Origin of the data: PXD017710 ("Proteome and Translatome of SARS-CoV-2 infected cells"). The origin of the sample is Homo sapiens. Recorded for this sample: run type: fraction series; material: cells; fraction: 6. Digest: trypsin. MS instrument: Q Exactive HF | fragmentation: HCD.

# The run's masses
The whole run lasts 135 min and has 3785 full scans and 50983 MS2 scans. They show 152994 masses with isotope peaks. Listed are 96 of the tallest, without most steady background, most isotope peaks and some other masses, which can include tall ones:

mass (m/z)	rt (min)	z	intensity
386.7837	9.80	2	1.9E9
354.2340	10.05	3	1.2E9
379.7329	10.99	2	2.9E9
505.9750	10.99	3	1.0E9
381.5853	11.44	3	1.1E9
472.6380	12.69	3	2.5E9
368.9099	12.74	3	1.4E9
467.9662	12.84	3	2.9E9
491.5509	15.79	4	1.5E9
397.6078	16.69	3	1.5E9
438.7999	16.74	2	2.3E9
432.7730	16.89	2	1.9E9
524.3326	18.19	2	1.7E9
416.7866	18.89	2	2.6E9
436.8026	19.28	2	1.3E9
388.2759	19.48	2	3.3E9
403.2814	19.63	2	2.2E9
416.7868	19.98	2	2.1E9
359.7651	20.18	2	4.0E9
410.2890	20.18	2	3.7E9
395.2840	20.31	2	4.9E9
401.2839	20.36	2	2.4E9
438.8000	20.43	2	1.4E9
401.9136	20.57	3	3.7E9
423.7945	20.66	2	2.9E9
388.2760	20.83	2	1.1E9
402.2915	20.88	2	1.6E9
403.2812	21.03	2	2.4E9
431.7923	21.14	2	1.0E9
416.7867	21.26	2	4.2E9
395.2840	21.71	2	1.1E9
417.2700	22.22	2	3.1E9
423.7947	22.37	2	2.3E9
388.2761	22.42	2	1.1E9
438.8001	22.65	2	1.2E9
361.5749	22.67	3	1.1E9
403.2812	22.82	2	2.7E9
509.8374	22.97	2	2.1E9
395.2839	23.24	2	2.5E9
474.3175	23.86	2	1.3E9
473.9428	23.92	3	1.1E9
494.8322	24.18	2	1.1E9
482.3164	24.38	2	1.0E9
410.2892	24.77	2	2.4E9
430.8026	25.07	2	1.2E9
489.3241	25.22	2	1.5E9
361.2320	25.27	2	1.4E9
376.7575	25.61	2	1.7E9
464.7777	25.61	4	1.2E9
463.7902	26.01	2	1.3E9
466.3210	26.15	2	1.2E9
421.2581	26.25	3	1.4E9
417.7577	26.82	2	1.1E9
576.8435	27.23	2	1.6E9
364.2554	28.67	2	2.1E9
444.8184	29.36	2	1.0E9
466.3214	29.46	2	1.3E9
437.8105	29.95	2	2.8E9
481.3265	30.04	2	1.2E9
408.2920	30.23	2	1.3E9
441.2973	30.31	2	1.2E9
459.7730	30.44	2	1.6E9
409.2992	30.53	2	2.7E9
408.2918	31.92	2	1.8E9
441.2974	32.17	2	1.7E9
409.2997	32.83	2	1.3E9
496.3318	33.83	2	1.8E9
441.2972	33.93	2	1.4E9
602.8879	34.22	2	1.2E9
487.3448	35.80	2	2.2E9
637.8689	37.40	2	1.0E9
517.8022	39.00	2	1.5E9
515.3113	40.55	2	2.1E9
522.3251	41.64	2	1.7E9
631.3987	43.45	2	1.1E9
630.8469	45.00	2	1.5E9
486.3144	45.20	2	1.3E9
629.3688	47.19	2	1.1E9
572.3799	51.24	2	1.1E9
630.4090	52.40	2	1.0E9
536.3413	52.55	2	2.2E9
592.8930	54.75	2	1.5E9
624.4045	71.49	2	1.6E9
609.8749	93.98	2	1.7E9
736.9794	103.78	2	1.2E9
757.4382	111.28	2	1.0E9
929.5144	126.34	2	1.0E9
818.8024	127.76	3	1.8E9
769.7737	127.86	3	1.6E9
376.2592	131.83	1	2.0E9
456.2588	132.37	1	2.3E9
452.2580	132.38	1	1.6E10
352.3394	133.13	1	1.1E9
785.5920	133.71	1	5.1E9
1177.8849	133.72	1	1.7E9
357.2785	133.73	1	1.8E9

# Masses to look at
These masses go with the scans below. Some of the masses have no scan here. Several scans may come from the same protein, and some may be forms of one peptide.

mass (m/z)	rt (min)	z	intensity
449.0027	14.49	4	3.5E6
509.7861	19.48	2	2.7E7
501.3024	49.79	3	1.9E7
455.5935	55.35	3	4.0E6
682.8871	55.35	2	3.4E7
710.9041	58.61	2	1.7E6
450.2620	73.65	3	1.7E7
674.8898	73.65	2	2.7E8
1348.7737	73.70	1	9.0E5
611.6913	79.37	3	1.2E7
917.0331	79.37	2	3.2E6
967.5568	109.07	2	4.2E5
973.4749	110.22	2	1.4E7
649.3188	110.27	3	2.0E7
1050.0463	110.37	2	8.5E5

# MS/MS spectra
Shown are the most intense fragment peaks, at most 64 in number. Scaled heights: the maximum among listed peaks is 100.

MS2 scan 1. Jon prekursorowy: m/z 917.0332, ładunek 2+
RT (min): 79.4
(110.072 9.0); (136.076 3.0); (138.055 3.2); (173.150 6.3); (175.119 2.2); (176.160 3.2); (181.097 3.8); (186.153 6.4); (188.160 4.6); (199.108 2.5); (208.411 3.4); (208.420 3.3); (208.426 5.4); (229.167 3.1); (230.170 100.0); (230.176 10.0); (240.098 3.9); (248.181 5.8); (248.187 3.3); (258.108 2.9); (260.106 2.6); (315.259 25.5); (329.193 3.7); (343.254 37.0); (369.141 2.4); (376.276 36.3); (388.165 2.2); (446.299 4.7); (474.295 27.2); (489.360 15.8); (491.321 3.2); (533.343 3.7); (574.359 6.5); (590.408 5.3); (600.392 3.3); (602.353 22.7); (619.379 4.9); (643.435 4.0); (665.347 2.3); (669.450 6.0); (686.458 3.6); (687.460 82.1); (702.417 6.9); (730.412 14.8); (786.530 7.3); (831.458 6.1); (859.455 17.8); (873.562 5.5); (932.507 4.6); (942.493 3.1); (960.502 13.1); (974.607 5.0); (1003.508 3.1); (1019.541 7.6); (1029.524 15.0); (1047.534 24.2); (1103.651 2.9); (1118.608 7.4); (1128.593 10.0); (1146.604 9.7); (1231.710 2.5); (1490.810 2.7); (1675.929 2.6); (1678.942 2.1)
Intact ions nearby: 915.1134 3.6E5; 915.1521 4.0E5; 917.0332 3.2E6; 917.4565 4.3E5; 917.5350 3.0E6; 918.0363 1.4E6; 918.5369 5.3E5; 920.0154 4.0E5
Ion assignments: [(376.276, "y1 +K[TMT6plex]"), (489.360, "y2 +L"), (590.408, "y3 +T"), (687.460, "y4 +P"), (786.530, "y5 +V"), (873.562, "y6 +S"), (974.607, "y7 +T"), (1103.651, "y8 +E"), (1231.710, "y9 +Q"), (1490.810, "y11 +MQ"), (343.254, "b1 +[TMT6plex]-I"), (474.295, "b2 +M"), (602.353, "b3 +Q"), (730.412, "b4 +Q"), (859.455, "b5 +E"), (960.502, "b6 +T"), (1047.534, "b7 +S"), (1146.604, "b8 +V"), (669.450, "y4-H2O"), (942.493, "b6-H2O"), (1029.524, "b7-H2O"), (1128.593, "b8-H2O"), (315.259, "a1"), (446.299, "a2"), (574.359, "a3"), (702.417, "a4"), (831.458, "a5"), (932.507, "a6"), (1019.541, "a7"), (1118.608, "a8"), (181.097, "int(PT-H2O)"), (199.108, "int(PT)"), (240.098, "int(QE-H2O)"), (258.108, "int(QE)"), (260.106, "int(MQ)"), (388.165, "int(MQQ)"), (230.170, "tag ion")]
What it could be:
1. [TMT6plex]-IMQQETSVPTLK[TMT6plex]	99%
Protein: FMR1-interacting protein NUFIP2 (NUFIP2, Q7Z417)

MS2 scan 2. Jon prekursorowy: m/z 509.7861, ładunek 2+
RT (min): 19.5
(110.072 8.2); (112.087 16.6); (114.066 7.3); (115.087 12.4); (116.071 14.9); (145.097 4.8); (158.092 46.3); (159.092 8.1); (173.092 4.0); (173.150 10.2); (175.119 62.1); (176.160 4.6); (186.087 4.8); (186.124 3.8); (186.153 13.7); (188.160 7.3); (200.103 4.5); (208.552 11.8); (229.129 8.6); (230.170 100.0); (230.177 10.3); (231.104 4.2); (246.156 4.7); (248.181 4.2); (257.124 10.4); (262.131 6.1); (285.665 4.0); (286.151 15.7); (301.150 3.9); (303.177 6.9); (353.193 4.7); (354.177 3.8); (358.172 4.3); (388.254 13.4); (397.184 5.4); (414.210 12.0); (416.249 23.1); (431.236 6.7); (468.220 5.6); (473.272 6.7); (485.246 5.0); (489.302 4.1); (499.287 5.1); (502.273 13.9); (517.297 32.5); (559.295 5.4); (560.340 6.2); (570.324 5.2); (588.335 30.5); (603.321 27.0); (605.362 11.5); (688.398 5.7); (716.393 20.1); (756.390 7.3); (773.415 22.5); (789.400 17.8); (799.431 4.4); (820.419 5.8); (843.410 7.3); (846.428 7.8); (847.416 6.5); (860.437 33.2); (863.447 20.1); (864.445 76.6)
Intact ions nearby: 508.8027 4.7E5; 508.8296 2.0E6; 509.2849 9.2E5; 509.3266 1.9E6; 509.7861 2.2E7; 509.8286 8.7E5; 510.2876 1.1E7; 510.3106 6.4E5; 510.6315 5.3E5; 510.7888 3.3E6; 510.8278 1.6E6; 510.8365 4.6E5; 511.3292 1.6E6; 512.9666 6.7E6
Ion assignments: [(175.119, "y1 +R"), (246.156, "y2 +A"), (303.177, "y3 +G"), (431.236, "y4 +Q"), (502.273, "y5 +A"), (603.321, "y6 +T"), (416.249, "b1 +[TMT6plex]-W"), (517.297, "b2 +T"), (588.335, "b3 +A"), (716.393, "b4 +Q"), (773.415, "b5 +G"), (158.092, "y1-NH3"), (229.129, "y2-NH3"), (286.151, "y3-NH3"), (414.210, "y4-NH3"), (485.246, "y5-NH3"), (499.287, "b2-H2O"), (570.324, "b3-H2O"), (756.390, "b5-NH3"), (388.254, "a1"), (489.302, "a2"), (560.340, "a3"), (688.398, "a4"), (145.097, "int(TA-CO)"), (173.092, "int(TA)"), (186.087, "int(QG)"), (200.103, "int(AQ)"), (257.124, "int(AQG)"), (301.150, "int(TAQ)"), (358.172, "int(TAQG)"), (112.087, "immonium R-NH3"), (159.092, "immonium W"), (230.170, "tag ion")]
What it could be:
1. [TMT6plex]-WTAQGAR	85%
2. something else	15%

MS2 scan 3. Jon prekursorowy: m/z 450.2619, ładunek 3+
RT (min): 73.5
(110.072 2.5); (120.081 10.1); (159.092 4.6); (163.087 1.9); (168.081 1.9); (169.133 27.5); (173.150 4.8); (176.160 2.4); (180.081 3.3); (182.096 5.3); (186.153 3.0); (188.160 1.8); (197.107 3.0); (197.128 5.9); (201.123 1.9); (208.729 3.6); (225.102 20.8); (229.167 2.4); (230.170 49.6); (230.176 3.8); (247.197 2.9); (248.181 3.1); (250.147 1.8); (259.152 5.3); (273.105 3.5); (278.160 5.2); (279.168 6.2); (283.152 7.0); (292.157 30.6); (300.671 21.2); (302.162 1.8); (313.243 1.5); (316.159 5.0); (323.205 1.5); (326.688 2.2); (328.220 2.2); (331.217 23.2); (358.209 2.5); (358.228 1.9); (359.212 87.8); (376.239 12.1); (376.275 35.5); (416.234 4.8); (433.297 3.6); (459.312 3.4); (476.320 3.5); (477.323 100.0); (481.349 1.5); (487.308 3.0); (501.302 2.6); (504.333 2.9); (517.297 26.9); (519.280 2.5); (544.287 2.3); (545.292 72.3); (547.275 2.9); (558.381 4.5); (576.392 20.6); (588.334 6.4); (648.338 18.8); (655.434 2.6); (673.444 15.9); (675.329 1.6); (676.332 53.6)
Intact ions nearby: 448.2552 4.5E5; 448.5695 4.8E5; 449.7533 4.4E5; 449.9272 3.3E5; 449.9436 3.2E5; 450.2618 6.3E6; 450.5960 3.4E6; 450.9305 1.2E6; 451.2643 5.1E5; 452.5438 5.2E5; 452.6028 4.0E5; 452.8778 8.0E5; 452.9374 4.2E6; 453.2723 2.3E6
Ion assignments: [(376.275, "y1 +K[TMT6plex]"), (477.323, "y2 +T"), (576.392, "y3 +V"), (673.444, "y4 +P"), (359.212, "b1 +[TMT6plex]-E"), (545.292, "b2 +W"), (676.332, "b3 +M"), (459.312, "y2-H2O"), (558.381, "y3-H2O"), (655.434, "y4-H2O"), (328.220, "y4-H2O++"), (331.217, "a1"), (517.297, "a2"), (648.338, "a3"), (169.133, "int(PV-CO)"), (197.128, "int(PV)"), (201.123, "int(VT)"), (159.092, "immonium W"), (230.170, "tag ion")]
What it could be:
1. [TMT6plex]-EWMPVTK[TMT6plex]	99%
Protein: Small ribosomal subunit protein uS5 (RPS2, P15880)

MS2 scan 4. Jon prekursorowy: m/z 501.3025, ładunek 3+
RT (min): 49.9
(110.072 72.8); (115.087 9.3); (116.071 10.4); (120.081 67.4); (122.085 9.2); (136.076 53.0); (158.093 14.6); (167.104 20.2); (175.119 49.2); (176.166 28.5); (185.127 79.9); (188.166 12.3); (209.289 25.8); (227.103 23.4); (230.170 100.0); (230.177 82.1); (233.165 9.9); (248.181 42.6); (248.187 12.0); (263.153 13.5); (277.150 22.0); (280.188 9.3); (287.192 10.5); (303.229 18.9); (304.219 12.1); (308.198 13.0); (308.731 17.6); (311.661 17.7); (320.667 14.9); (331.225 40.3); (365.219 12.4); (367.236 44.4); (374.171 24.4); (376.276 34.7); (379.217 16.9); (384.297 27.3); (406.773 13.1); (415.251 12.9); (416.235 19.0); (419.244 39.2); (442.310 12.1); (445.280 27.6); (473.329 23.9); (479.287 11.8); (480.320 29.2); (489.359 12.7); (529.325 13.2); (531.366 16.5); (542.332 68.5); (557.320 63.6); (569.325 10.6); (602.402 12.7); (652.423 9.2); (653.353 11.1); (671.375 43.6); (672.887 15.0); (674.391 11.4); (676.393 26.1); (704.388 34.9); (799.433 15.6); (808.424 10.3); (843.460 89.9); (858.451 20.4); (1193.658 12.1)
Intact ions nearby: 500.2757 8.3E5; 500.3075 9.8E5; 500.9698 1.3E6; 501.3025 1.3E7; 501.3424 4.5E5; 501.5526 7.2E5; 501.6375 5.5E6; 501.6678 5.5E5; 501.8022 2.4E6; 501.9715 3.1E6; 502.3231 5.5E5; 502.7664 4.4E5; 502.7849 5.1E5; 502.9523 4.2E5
Ion assignments: [(175.119, "y1 +R"), (419.244, "y3 +ML"), (858.451, "y8"), (287.192, "b1 +[TMT6plex]-G"), (406.773, "b4++ +K[TMT6plex]PA"), (542.332, "b7++ +VGD"), (158.093, "y1-NH3"), (230.170, "tag ion")]
What it could be:
1. [TMT6plex]-GK[TMT6plex]PAVGDMLR	65%
2. something else	35%
Protein: FMR1-interacting protein NUFIP2 (NUFIP2, Q7Z417), if the peptide is right

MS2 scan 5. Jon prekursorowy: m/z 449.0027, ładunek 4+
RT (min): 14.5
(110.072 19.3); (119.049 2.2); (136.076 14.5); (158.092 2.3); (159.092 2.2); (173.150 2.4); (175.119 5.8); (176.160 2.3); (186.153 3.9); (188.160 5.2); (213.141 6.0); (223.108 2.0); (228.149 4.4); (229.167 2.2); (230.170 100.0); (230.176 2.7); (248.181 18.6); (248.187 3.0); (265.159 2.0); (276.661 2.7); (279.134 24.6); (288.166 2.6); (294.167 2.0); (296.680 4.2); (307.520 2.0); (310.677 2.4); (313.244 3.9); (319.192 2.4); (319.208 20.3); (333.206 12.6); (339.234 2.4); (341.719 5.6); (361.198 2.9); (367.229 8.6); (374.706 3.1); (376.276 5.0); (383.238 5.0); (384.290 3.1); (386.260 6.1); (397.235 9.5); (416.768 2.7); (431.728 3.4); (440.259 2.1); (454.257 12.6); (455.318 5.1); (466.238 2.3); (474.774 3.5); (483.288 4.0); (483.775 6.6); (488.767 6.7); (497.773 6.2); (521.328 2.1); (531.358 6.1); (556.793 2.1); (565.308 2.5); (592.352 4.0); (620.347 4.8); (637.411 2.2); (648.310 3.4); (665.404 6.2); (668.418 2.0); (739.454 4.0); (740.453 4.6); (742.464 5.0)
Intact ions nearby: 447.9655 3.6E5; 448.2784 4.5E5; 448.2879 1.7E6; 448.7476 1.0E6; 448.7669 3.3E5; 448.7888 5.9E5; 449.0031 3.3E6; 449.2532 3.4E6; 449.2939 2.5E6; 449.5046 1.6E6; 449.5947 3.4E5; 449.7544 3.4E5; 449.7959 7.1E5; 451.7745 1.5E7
Ion assignments: [(279.134, "y2 +PY"), (665.404, "b4"), (333.206, "b4++"), (397.235, "b5++ +Q"), (265.159, "b5+++"), (454.257, "b6++ +N"), (497.773, "b7++ +S"), (488.767, "b7-H2O++"), (637.411, "a4"), (110.072, "immonium H"), (136.076, "immonium Y"), (230.170, "tag ion")]
What it could be:
1. [TMT6plex]-R[Dimethyl]GGHQNSYK[TMT6plex]PY	80%
2. something else	20%
Protein: Heterogeneous nuclear ribonucleoprotein D0 (HNRNPD, Q14103), if the peptide is right

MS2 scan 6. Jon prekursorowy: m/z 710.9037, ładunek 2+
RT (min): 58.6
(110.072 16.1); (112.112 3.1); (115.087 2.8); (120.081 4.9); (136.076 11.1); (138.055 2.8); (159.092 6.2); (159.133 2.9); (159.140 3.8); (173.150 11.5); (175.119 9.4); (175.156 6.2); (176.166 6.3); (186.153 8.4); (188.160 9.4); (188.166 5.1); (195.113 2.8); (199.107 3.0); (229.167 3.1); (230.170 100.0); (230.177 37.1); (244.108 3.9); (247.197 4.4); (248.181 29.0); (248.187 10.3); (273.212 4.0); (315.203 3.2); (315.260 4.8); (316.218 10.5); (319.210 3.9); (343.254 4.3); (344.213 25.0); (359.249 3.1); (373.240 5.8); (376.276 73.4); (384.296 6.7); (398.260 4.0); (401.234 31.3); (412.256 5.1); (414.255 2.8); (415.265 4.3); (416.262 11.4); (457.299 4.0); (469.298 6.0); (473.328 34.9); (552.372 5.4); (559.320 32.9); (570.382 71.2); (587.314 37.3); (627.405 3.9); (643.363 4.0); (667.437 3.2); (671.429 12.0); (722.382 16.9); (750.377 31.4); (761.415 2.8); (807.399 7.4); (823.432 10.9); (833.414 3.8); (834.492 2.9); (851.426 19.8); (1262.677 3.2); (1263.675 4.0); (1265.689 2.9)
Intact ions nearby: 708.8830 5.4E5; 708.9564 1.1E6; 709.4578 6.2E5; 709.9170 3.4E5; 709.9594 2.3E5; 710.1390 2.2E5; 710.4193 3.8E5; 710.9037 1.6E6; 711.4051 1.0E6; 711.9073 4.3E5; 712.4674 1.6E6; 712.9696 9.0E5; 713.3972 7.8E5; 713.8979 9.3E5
Ion assignments: [(376.276, "y1 +K[TMT6plex]"), (473.328, "y2 +P"), (570.382, "y3 +P"), (671.429, "y4 +T"), (834.492, "y5 +Y"), (344.213, "b1 +[TMT6plex]-N"), (401.234, "b2 +G"), (587.314, "b3 +W"), (750.377, "b4 +Y"), (851.426, "b5 +T"), (359.249, "y1-NH3"), (552.372, "y3-H2O"), (833.414, "b5-H2O"), (316.218, "a1"), (373.240, "a2"), (559.320, "a3"), (722.382, "a4"), (823.432, "a5"), (195.113, "int(PP)"), (199.107, "int(TP)"), (244.108, "int(GW)"), (136.076, "immonium Y"), (159.092, "immonium W"), (230.170, "tag ion")]
What it could be:
1. [TMT6plex]-NGWYTPPK[TMT6plex]	99%
Protein: Ubiquitin-conjugating enzyme E2 Q1 (UBE2Q1, Q7Z7E8) (or a close relative)

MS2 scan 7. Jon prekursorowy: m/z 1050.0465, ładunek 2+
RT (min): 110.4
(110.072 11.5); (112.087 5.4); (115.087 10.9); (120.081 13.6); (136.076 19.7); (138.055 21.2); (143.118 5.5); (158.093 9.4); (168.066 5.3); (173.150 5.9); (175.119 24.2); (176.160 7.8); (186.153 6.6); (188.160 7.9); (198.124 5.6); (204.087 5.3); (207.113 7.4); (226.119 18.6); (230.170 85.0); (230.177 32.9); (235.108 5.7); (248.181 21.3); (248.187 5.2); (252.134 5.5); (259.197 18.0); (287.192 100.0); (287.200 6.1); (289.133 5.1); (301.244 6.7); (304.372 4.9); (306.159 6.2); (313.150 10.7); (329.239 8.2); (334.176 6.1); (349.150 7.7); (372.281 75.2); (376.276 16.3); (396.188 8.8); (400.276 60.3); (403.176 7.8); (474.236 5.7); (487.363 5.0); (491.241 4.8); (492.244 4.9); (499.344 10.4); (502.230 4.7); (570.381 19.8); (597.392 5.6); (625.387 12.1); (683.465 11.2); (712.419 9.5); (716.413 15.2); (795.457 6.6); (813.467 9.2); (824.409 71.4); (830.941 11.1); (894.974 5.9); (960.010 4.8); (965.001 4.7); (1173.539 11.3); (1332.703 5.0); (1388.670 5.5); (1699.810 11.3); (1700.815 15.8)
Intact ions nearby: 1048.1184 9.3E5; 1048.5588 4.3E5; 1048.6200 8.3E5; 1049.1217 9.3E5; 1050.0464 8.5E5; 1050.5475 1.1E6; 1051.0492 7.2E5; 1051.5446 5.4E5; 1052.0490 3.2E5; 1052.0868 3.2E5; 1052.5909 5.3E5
Ion assignments: [(175.119, "y1 +R"), (306.159, "y2 +M"), (491.241, "y4 +AN"), (824.409, "y7 +GIY"), (1173.539, "y10 +SFD"), (1699.810, "y15"), (287.192, "b1 +[TMT6plex]-G"), (400.276, "b2 +L"), (625.387, "b4 +PQ"), (712.419, "b5 +S"), (813.467, "b6 +T"), (1332.703, "b11"), (158.093, "y1-NH3"), (289.133, "y2-NH3"), (403.176, "y3-NH3"), (795.457, "b6-H2O"), (259.197, "a1"), (372.281, "a2"), (597.392, "a4"), (198.124, "int(PQ-CO)"), (207.113, "int(SF-CO)"), (226.119, "int(PQ)"), (235.108, "int(SF)"), (313.150, "int(PQS)"), (334.176, "int(GIY)"), (349.150, "int(YAN)"), (112.087, "immonium R-NH3"), (120.081, "immonium F"), (136.076, "immonium Y"), (230.170, "tag ion"), (1700.815, "y15 iso1")]
What it could be:
1. [TMT6plex]-GLPQSTISFDGIYANMR	99%
Protein: Ataxin-2 (ATXN2, Q99700)

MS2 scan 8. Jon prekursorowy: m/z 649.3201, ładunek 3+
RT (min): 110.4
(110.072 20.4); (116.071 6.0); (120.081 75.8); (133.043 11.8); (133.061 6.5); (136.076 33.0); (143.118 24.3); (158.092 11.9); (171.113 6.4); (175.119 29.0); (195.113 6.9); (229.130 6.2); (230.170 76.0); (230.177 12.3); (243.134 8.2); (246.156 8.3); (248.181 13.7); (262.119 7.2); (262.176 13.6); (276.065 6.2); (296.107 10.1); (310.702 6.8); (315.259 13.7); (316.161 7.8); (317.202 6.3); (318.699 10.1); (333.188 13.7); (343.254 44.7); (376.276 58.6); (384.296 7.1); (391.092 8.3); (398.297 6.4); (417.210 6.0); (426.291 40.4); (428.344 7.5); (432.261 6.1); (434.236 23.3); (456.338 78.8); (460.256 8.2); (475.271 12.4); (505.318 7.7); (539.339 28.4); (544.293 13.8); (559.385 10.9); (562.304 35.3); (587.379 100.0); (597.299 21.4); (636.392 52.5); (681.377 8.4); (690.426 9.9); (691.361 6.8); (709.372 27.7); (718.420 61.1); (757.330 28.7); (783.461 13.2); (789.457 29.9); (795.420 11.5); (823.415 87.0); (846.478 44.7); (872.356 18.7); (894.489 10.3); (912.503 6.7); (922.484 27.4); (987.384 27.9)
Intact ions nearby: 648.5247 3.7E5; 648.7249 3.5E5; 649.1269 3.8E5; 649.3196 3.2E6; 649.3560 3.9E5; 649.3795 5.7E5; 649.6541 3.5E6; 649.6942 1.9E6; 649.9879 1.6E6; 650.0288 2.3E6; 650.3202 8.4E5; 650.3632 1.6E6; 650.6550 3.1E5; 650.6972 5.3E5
Ion assignments: [(175.119, "y1 +R"), (246.156, "y2 +A"), (333.188, "y3 +S"), (434.236, "y4 +T"), (597.299, "y5 +Y"), (757.330, "y6 +C[Carbamidomethyl]"), (872.356, "y7 +D"), (987.384, "y8 +D"), (343.254, "b1 +[TMT6plex]-L"), (456.338, "b2 +L"), (587.379, "b3 +M"), (718.420, "b4 +M"), (789.457, "b5 +A"), (846.478, "b6 +G"), (158.092, "y1-NH3"), (229.130, "y2-NH3"), (316.161, "y3-NH3"), (417.210, "y4-NH3"), (315.259, "a1"), (428.344, "a2"), (559.385, "a3"), (690.426, "a4"), (143.118, "int(GI-CO)"), (171.113, "int(GI)"), (276.065, "int(DC[Carbamidomethyl])"), (391.092, "int(DDC[Carbamidomethyl])"), (133.043, "immonium C(cam)"), (136.076, "immonium Y"), (230.170, "tag ion")]
What it could be:
1. [TMT6plex]-LLMMAGIDDC[Carbamidomethyl]YTSAR	99%
Protein: Small ribosomal subunit protein uS5 (RPS2, P15880)
Likely interfering peptide: [TMT6plex]-SSASFNVIEFPYK[TMT6plex] (3+, m/z 649.69): y1 376.276, b3 475.271, y2 539.339, b4 562.304, y3 636.392, b5 709.372, y4 783.461, b6 823.415, y5 912.503, b7 922.484

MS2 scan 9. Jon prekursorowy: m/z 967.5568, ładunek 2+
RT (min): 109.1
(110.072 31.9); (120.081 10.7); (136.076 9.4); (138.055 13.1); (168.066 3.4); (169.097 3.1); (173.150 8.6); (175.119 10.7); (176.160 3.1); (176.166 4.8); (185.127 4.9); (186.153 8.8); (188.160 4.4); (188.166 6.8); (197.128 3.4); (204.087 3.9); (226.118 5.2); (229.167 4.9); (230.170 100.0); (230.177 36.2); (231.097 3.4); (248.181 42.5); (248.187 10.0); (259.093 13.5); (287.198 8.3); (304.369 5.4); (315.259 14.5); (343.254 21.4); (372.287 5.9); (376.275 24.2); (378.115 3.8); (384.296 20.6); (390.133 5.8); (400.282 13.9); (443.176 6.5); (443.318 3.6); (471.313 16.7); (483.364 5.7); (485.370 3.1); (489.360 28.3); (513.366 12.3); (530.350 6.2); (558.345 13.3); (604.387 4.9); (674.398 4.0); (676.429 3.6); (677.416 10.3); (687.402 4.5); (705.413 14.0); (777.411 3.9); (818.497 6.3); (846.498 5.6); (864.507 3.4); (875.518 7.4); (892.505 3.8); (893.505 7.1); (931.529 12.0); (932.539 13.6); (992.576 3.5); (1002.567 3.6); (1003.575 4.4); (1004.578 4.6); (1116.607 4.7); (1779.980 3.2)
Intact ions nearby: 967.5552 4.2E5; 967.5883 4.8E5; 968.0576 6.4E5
Ion assignments: [(376.275, "y1 +K[TMT6plex]"), (489.360, "y2 +L"), (604.387, "y3 +D"), (931.529, "y6 +PTE"), (1002.567, "y7 +A"), (1116.607, "y9 +GG"), (343.254, "b1 +[TMT6plex]-I"), (471.313, "b2 +Q"), (558.345, "b3 +S"), (705.413, "b4 +F"), (818.497, "b5 +L"), (875.518, "b6 +G"), (932.539, "b7 +G"), (1003.575, "b8 +A"), (687.402, "b4-H2O"), (315.259, "a1"), (443.318, "a2"), (530.350, "a3"), (677.416, "a4"), (226.118, "int(GAP)"), (443.176, "int(PTED)"), (120.081, "immonium F"), (230.170, "tag ion"), (1004.578, "b8 iso1")]
What it could be:
1. [TMT6plex]-IQSFLGGAPTEDLK[TMT6plex]	99%
Protein: Mesothelin (MSLN, Q13421)

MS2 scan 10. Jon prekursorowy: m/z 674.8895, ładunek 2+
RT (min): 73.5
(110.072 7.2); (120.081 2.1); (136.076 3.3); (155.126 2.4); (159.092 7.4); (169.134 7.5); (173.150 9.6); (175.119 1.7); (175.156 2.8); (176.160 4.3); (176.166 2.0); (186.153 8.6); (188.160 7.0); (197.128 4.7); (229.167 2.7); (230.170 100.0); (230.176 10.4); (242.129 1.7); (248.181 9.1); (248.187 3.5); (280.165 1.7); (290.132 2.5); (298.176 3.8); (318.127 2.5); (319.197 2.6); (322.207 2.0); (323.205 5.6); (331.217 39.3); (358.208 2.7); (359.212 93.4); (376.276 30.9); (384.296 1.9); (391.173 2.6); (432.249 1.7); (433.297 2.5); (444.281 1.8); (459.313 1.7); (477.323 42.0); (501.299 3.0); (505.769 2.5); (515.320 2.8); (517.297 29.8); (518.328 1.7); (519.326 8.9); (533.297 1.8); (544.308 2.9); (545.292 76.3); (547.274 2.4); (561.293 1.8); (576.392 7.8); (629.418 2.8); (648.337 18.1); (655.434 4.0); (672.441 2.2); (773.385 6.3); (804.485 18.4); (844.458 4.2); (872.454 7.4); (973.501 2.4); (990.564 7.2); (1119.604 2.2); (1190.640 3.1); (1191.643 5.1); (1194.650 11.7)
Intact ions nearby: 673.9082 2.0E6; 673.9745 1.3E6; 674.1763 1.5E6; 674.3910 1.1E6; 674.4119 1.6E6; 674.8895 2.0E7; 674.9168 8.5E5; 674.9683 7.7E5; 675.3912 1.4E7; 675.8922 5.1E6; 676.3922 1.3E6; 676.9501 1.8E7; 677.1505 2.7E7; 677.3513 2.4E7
Same neutral mass as scan 3, in a different charge state and at about the same time. Shared peaks include that scan's b1, b2, y1, y2 and y3.
Ion assignments: [(376.276, "y1 +K[TMT6plex]"), (477.323, "y2 +T"), (576.392, "y3 +V"), (804.485, "y5 +MP"), (990.564, "y6 +W"), (359.212, "b1 +[TMT6plex]-E"), (545.292, "b2 +W"), (773.385, "b4 +MP"), (872.454, "b5 +V"), (973.501, "b6 +T"), (459.313, "y2-H2O"), (655.434, "y4-H2O"), (331.217, "a1"), (517.297, "a2"), (648.337, "a3"), (844.458, "a5"), (169.134, "int(PV-CO)"), (197.128, "int(PV)"), (280.165, "int(PVT-H2O)"), (290.132, "int(WM-CO)"), (298.176, "int(PVT)"), (318.127, "int(WM)"), (159.092, "immonium W"), (230.170, "tag ion")]
What it could be:
1. [TMT6plex]-EWMPVTK[TMT6plex]	95%
Protein: Small ribosomal subunit protein uS5 (RPS2, P15880)

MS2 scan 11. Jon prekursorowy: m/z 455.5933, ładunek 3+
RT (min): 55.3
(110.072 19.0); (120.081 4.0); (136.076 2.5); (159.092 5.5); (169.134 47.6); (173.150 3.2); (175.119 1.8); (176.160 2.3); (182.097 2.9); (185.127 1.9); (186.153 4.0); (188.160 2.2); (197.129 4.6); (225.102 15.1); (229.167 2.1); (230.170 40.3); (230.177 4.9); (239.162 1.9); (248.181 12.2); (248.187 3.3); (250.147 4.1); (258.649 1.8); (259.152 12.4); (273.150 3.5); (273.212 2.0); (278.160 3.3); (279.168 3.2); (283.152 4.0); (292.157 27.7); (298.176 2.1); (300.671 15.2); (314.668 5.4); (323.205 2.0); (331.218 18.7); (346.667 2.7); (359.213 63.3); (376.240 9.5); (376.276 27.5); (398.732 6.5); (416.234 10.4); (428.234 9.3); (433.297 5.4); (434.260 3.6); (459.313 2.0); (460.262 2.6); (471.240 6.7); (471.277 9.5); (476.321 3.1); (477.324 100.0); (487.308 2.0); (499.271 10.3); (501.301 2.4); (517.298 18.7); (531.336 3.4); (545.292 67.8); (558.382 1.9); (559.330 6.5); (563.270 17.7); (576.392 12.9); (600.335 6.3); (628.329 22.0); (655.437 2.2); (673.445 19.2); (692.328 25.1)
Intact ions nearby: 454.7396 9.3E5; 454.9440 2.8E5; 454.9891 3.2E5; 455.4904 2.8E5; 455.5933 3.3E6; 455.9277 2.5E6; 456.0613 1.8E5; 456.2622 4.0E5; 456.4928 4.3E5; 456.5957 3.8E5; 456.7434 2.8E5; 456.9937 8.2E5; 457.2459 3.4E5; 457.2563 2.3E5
Against scan 10, the neutral mass is about 15.99 Da heavier. Recurring here: that scan's b1, b2, y1, y2 and y3.
Ion assignments: [(376.276, "y1 +K[TMT6plex]"), (477.324, "y2 +T"), (576.392, "y3 +V"), (673.445, "y4 +P"), (359.213, "b1 +[TMT6plex]-E"), (545.292, "b2 +W"), (692.328, "b3 +M[Oxidation]"), (459.313, "y2-H2O"), (558.382, "y3-H2O"), (655.437, "y4-H2O"), (628.329, "b3-CH4SO"), (331.218, "a1"), (517.298, "a2"), (434.260, "parent-CH4SO+++"), (169.134, "int(PV-CO)"), (197.129, "int(PV)"), (298.176, "int(PVT)"), (159.092, "immonium W"), (230.170, "tag ion")]
What it could be:
1. [TMT6plex]-EWM[Oxidation]PVTK[TMT6plex]	99%
Protein: Small ribosomal subunit protein uS5 (RPS2, P15880)

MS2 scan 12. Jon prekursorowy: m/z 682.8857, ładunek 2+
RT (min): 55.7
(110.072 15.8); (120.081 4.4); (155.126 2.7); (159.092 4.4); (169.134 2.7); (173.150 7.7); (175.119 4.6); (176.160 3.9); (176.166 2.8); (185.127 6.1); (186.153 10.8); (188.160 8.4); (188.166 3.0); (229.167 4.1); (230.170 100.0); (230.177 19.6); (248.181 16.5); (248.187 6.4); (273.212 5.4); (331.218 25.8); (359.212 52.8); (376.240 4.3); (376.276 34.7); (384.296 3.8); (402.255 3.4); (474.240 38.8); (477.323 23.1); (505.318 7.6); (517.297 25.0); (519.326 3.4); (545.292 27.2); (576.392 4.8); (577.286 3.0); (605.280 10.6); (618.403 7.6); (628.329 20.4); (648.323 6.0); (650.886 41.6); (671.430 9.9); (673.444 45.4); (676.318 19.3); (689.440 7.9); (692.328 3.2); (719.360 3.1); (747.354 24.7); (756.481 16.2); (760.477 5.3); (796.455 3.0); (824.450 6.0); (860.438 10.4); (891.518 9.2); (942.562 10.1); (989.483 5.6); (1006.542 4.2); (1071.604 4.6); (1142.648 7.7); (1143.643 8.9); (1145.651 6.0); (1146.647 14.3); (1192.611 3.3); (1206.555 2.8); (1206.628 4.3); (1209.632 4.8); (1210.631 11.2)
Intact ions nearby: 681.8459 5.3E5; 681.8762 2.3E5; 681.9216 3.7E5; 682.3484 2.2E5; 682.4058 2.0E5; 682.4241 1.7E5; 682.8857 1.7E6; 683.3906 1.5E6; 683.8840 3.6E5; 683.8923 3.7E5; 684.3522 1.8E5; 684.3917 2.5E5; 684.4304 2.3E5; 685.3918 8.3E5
Same neutral mass as scan 11, in a different charge state and at about the same time. Recurring here: that scan's b1, b2, b3, y1, y2, y3 and y4.
Ion assignments: [(376.276, "y1 +K[TMT6plex]"), (477.323, "y2 +T"), (576.392, "y3 +V"), (673.444, "y4 +P"), (359.212, "b1 +[TMT6plex]-E"), (545.292, "b2 +W"), (692.328, "b3 +M[Oxidation]"), (756.481, "y5-CH4SO"), (942.562, "y6-CH4SO"), (628.329, "b3-CH4SO"), (824.450, "b5-CH4SO"), (331.218, "a1"), (517.297, "a2"), (650.886, "parent-CH4SO++"), (159.092, "immonium W"), (230.170, "tag ion")]
What it could be:
1. [TMT6plex]-EWM[Oxidation]PVTK[TMT6plex]	95%
Protein: Small ribosomal subunit protein uS5 (RPS2, P15880)
Likely interfering peptide: [TMT6plex]-EDMAALEK[TMT6plex] (2+, m/z 682.88): b2 474.240, y2 505.318, b3 605.280, y3 618.403, b4 676.318, y4 689.440, b5 747.354, y5 760.477, b6 860.438, y6 891.518, b7 989.483, y7 1006.542

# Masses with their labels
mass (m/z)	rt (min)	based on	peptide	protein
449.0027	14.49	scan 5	[TMT6plex]-R[Dimethyl]GGHQNSYK[TMT6plex]PY (uncertain)	HNRNPD, if the peptide is right
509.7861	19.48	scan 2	[TMT6plex]-WTAQGAR	-
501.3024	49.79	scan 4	[TMT6plex]-GK[TMT6plex]PAVGDMLR (uncertain)	NUFIP2, if the peptide is right
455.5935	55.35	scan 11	[TMT6plex]-EWM[Oxidation]PVTK[TMT6plex]	RPS2
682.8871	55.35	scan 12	[TMT6plex]-EWM[Oxidation]PVTK[TMT6plex]	RPS2
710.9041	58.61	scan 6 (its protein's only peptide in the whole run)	[TMT6plex]-NGWYTPPK[TMT6plex]	UBE2Q1 (or a close relative) (rests on one peptide)
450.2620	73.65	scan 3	[TMT6plex]-EWMPVTK[TMT6plex]	RPS2
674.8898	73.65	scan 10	[TMT6plex]-EWMPVTK[TMT6plex]	RPS2
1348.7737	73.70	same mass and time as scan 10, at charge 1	[TMT6plex]-EWMPVTK[TMT6plex]	RPS2
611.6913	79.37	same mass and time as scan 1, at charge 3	[TMT6plex]-IMQQETSVPTLK[TMT6plex]	NUFIP2
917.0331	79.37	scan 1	[TMT6plex]-IMQQETSVPTLK[TMT6plex]	NUFIP2
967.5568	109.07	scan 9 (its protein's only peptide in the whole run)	[TMT6plex]-IQSFLGGAPTEDLK[TMT6plex]	MSLN (rests on one peptide)
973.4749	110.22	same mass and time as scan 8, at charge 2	[TMT6plex]-LLMMAGIDDC[Carbamidomethyl]YTSAR	RPS2
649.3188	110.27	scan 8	[TMT6plex]-LLMMAGIDDC[Carbamidomethyl]YTSAR	RPS2
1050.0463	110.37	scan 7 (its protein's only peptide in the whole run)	[TMT6plex]-GLPQSTISFDGIYANMR	ATXN2 (rests on one peptide)

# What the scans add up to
- Scans 3, 8, 10, 11 and 12: 2 peptides of Small ribosomal subunit protein uS5 (RPS2, P15880). These scans cover residues 59-65 and 213-227 of its 293 residues.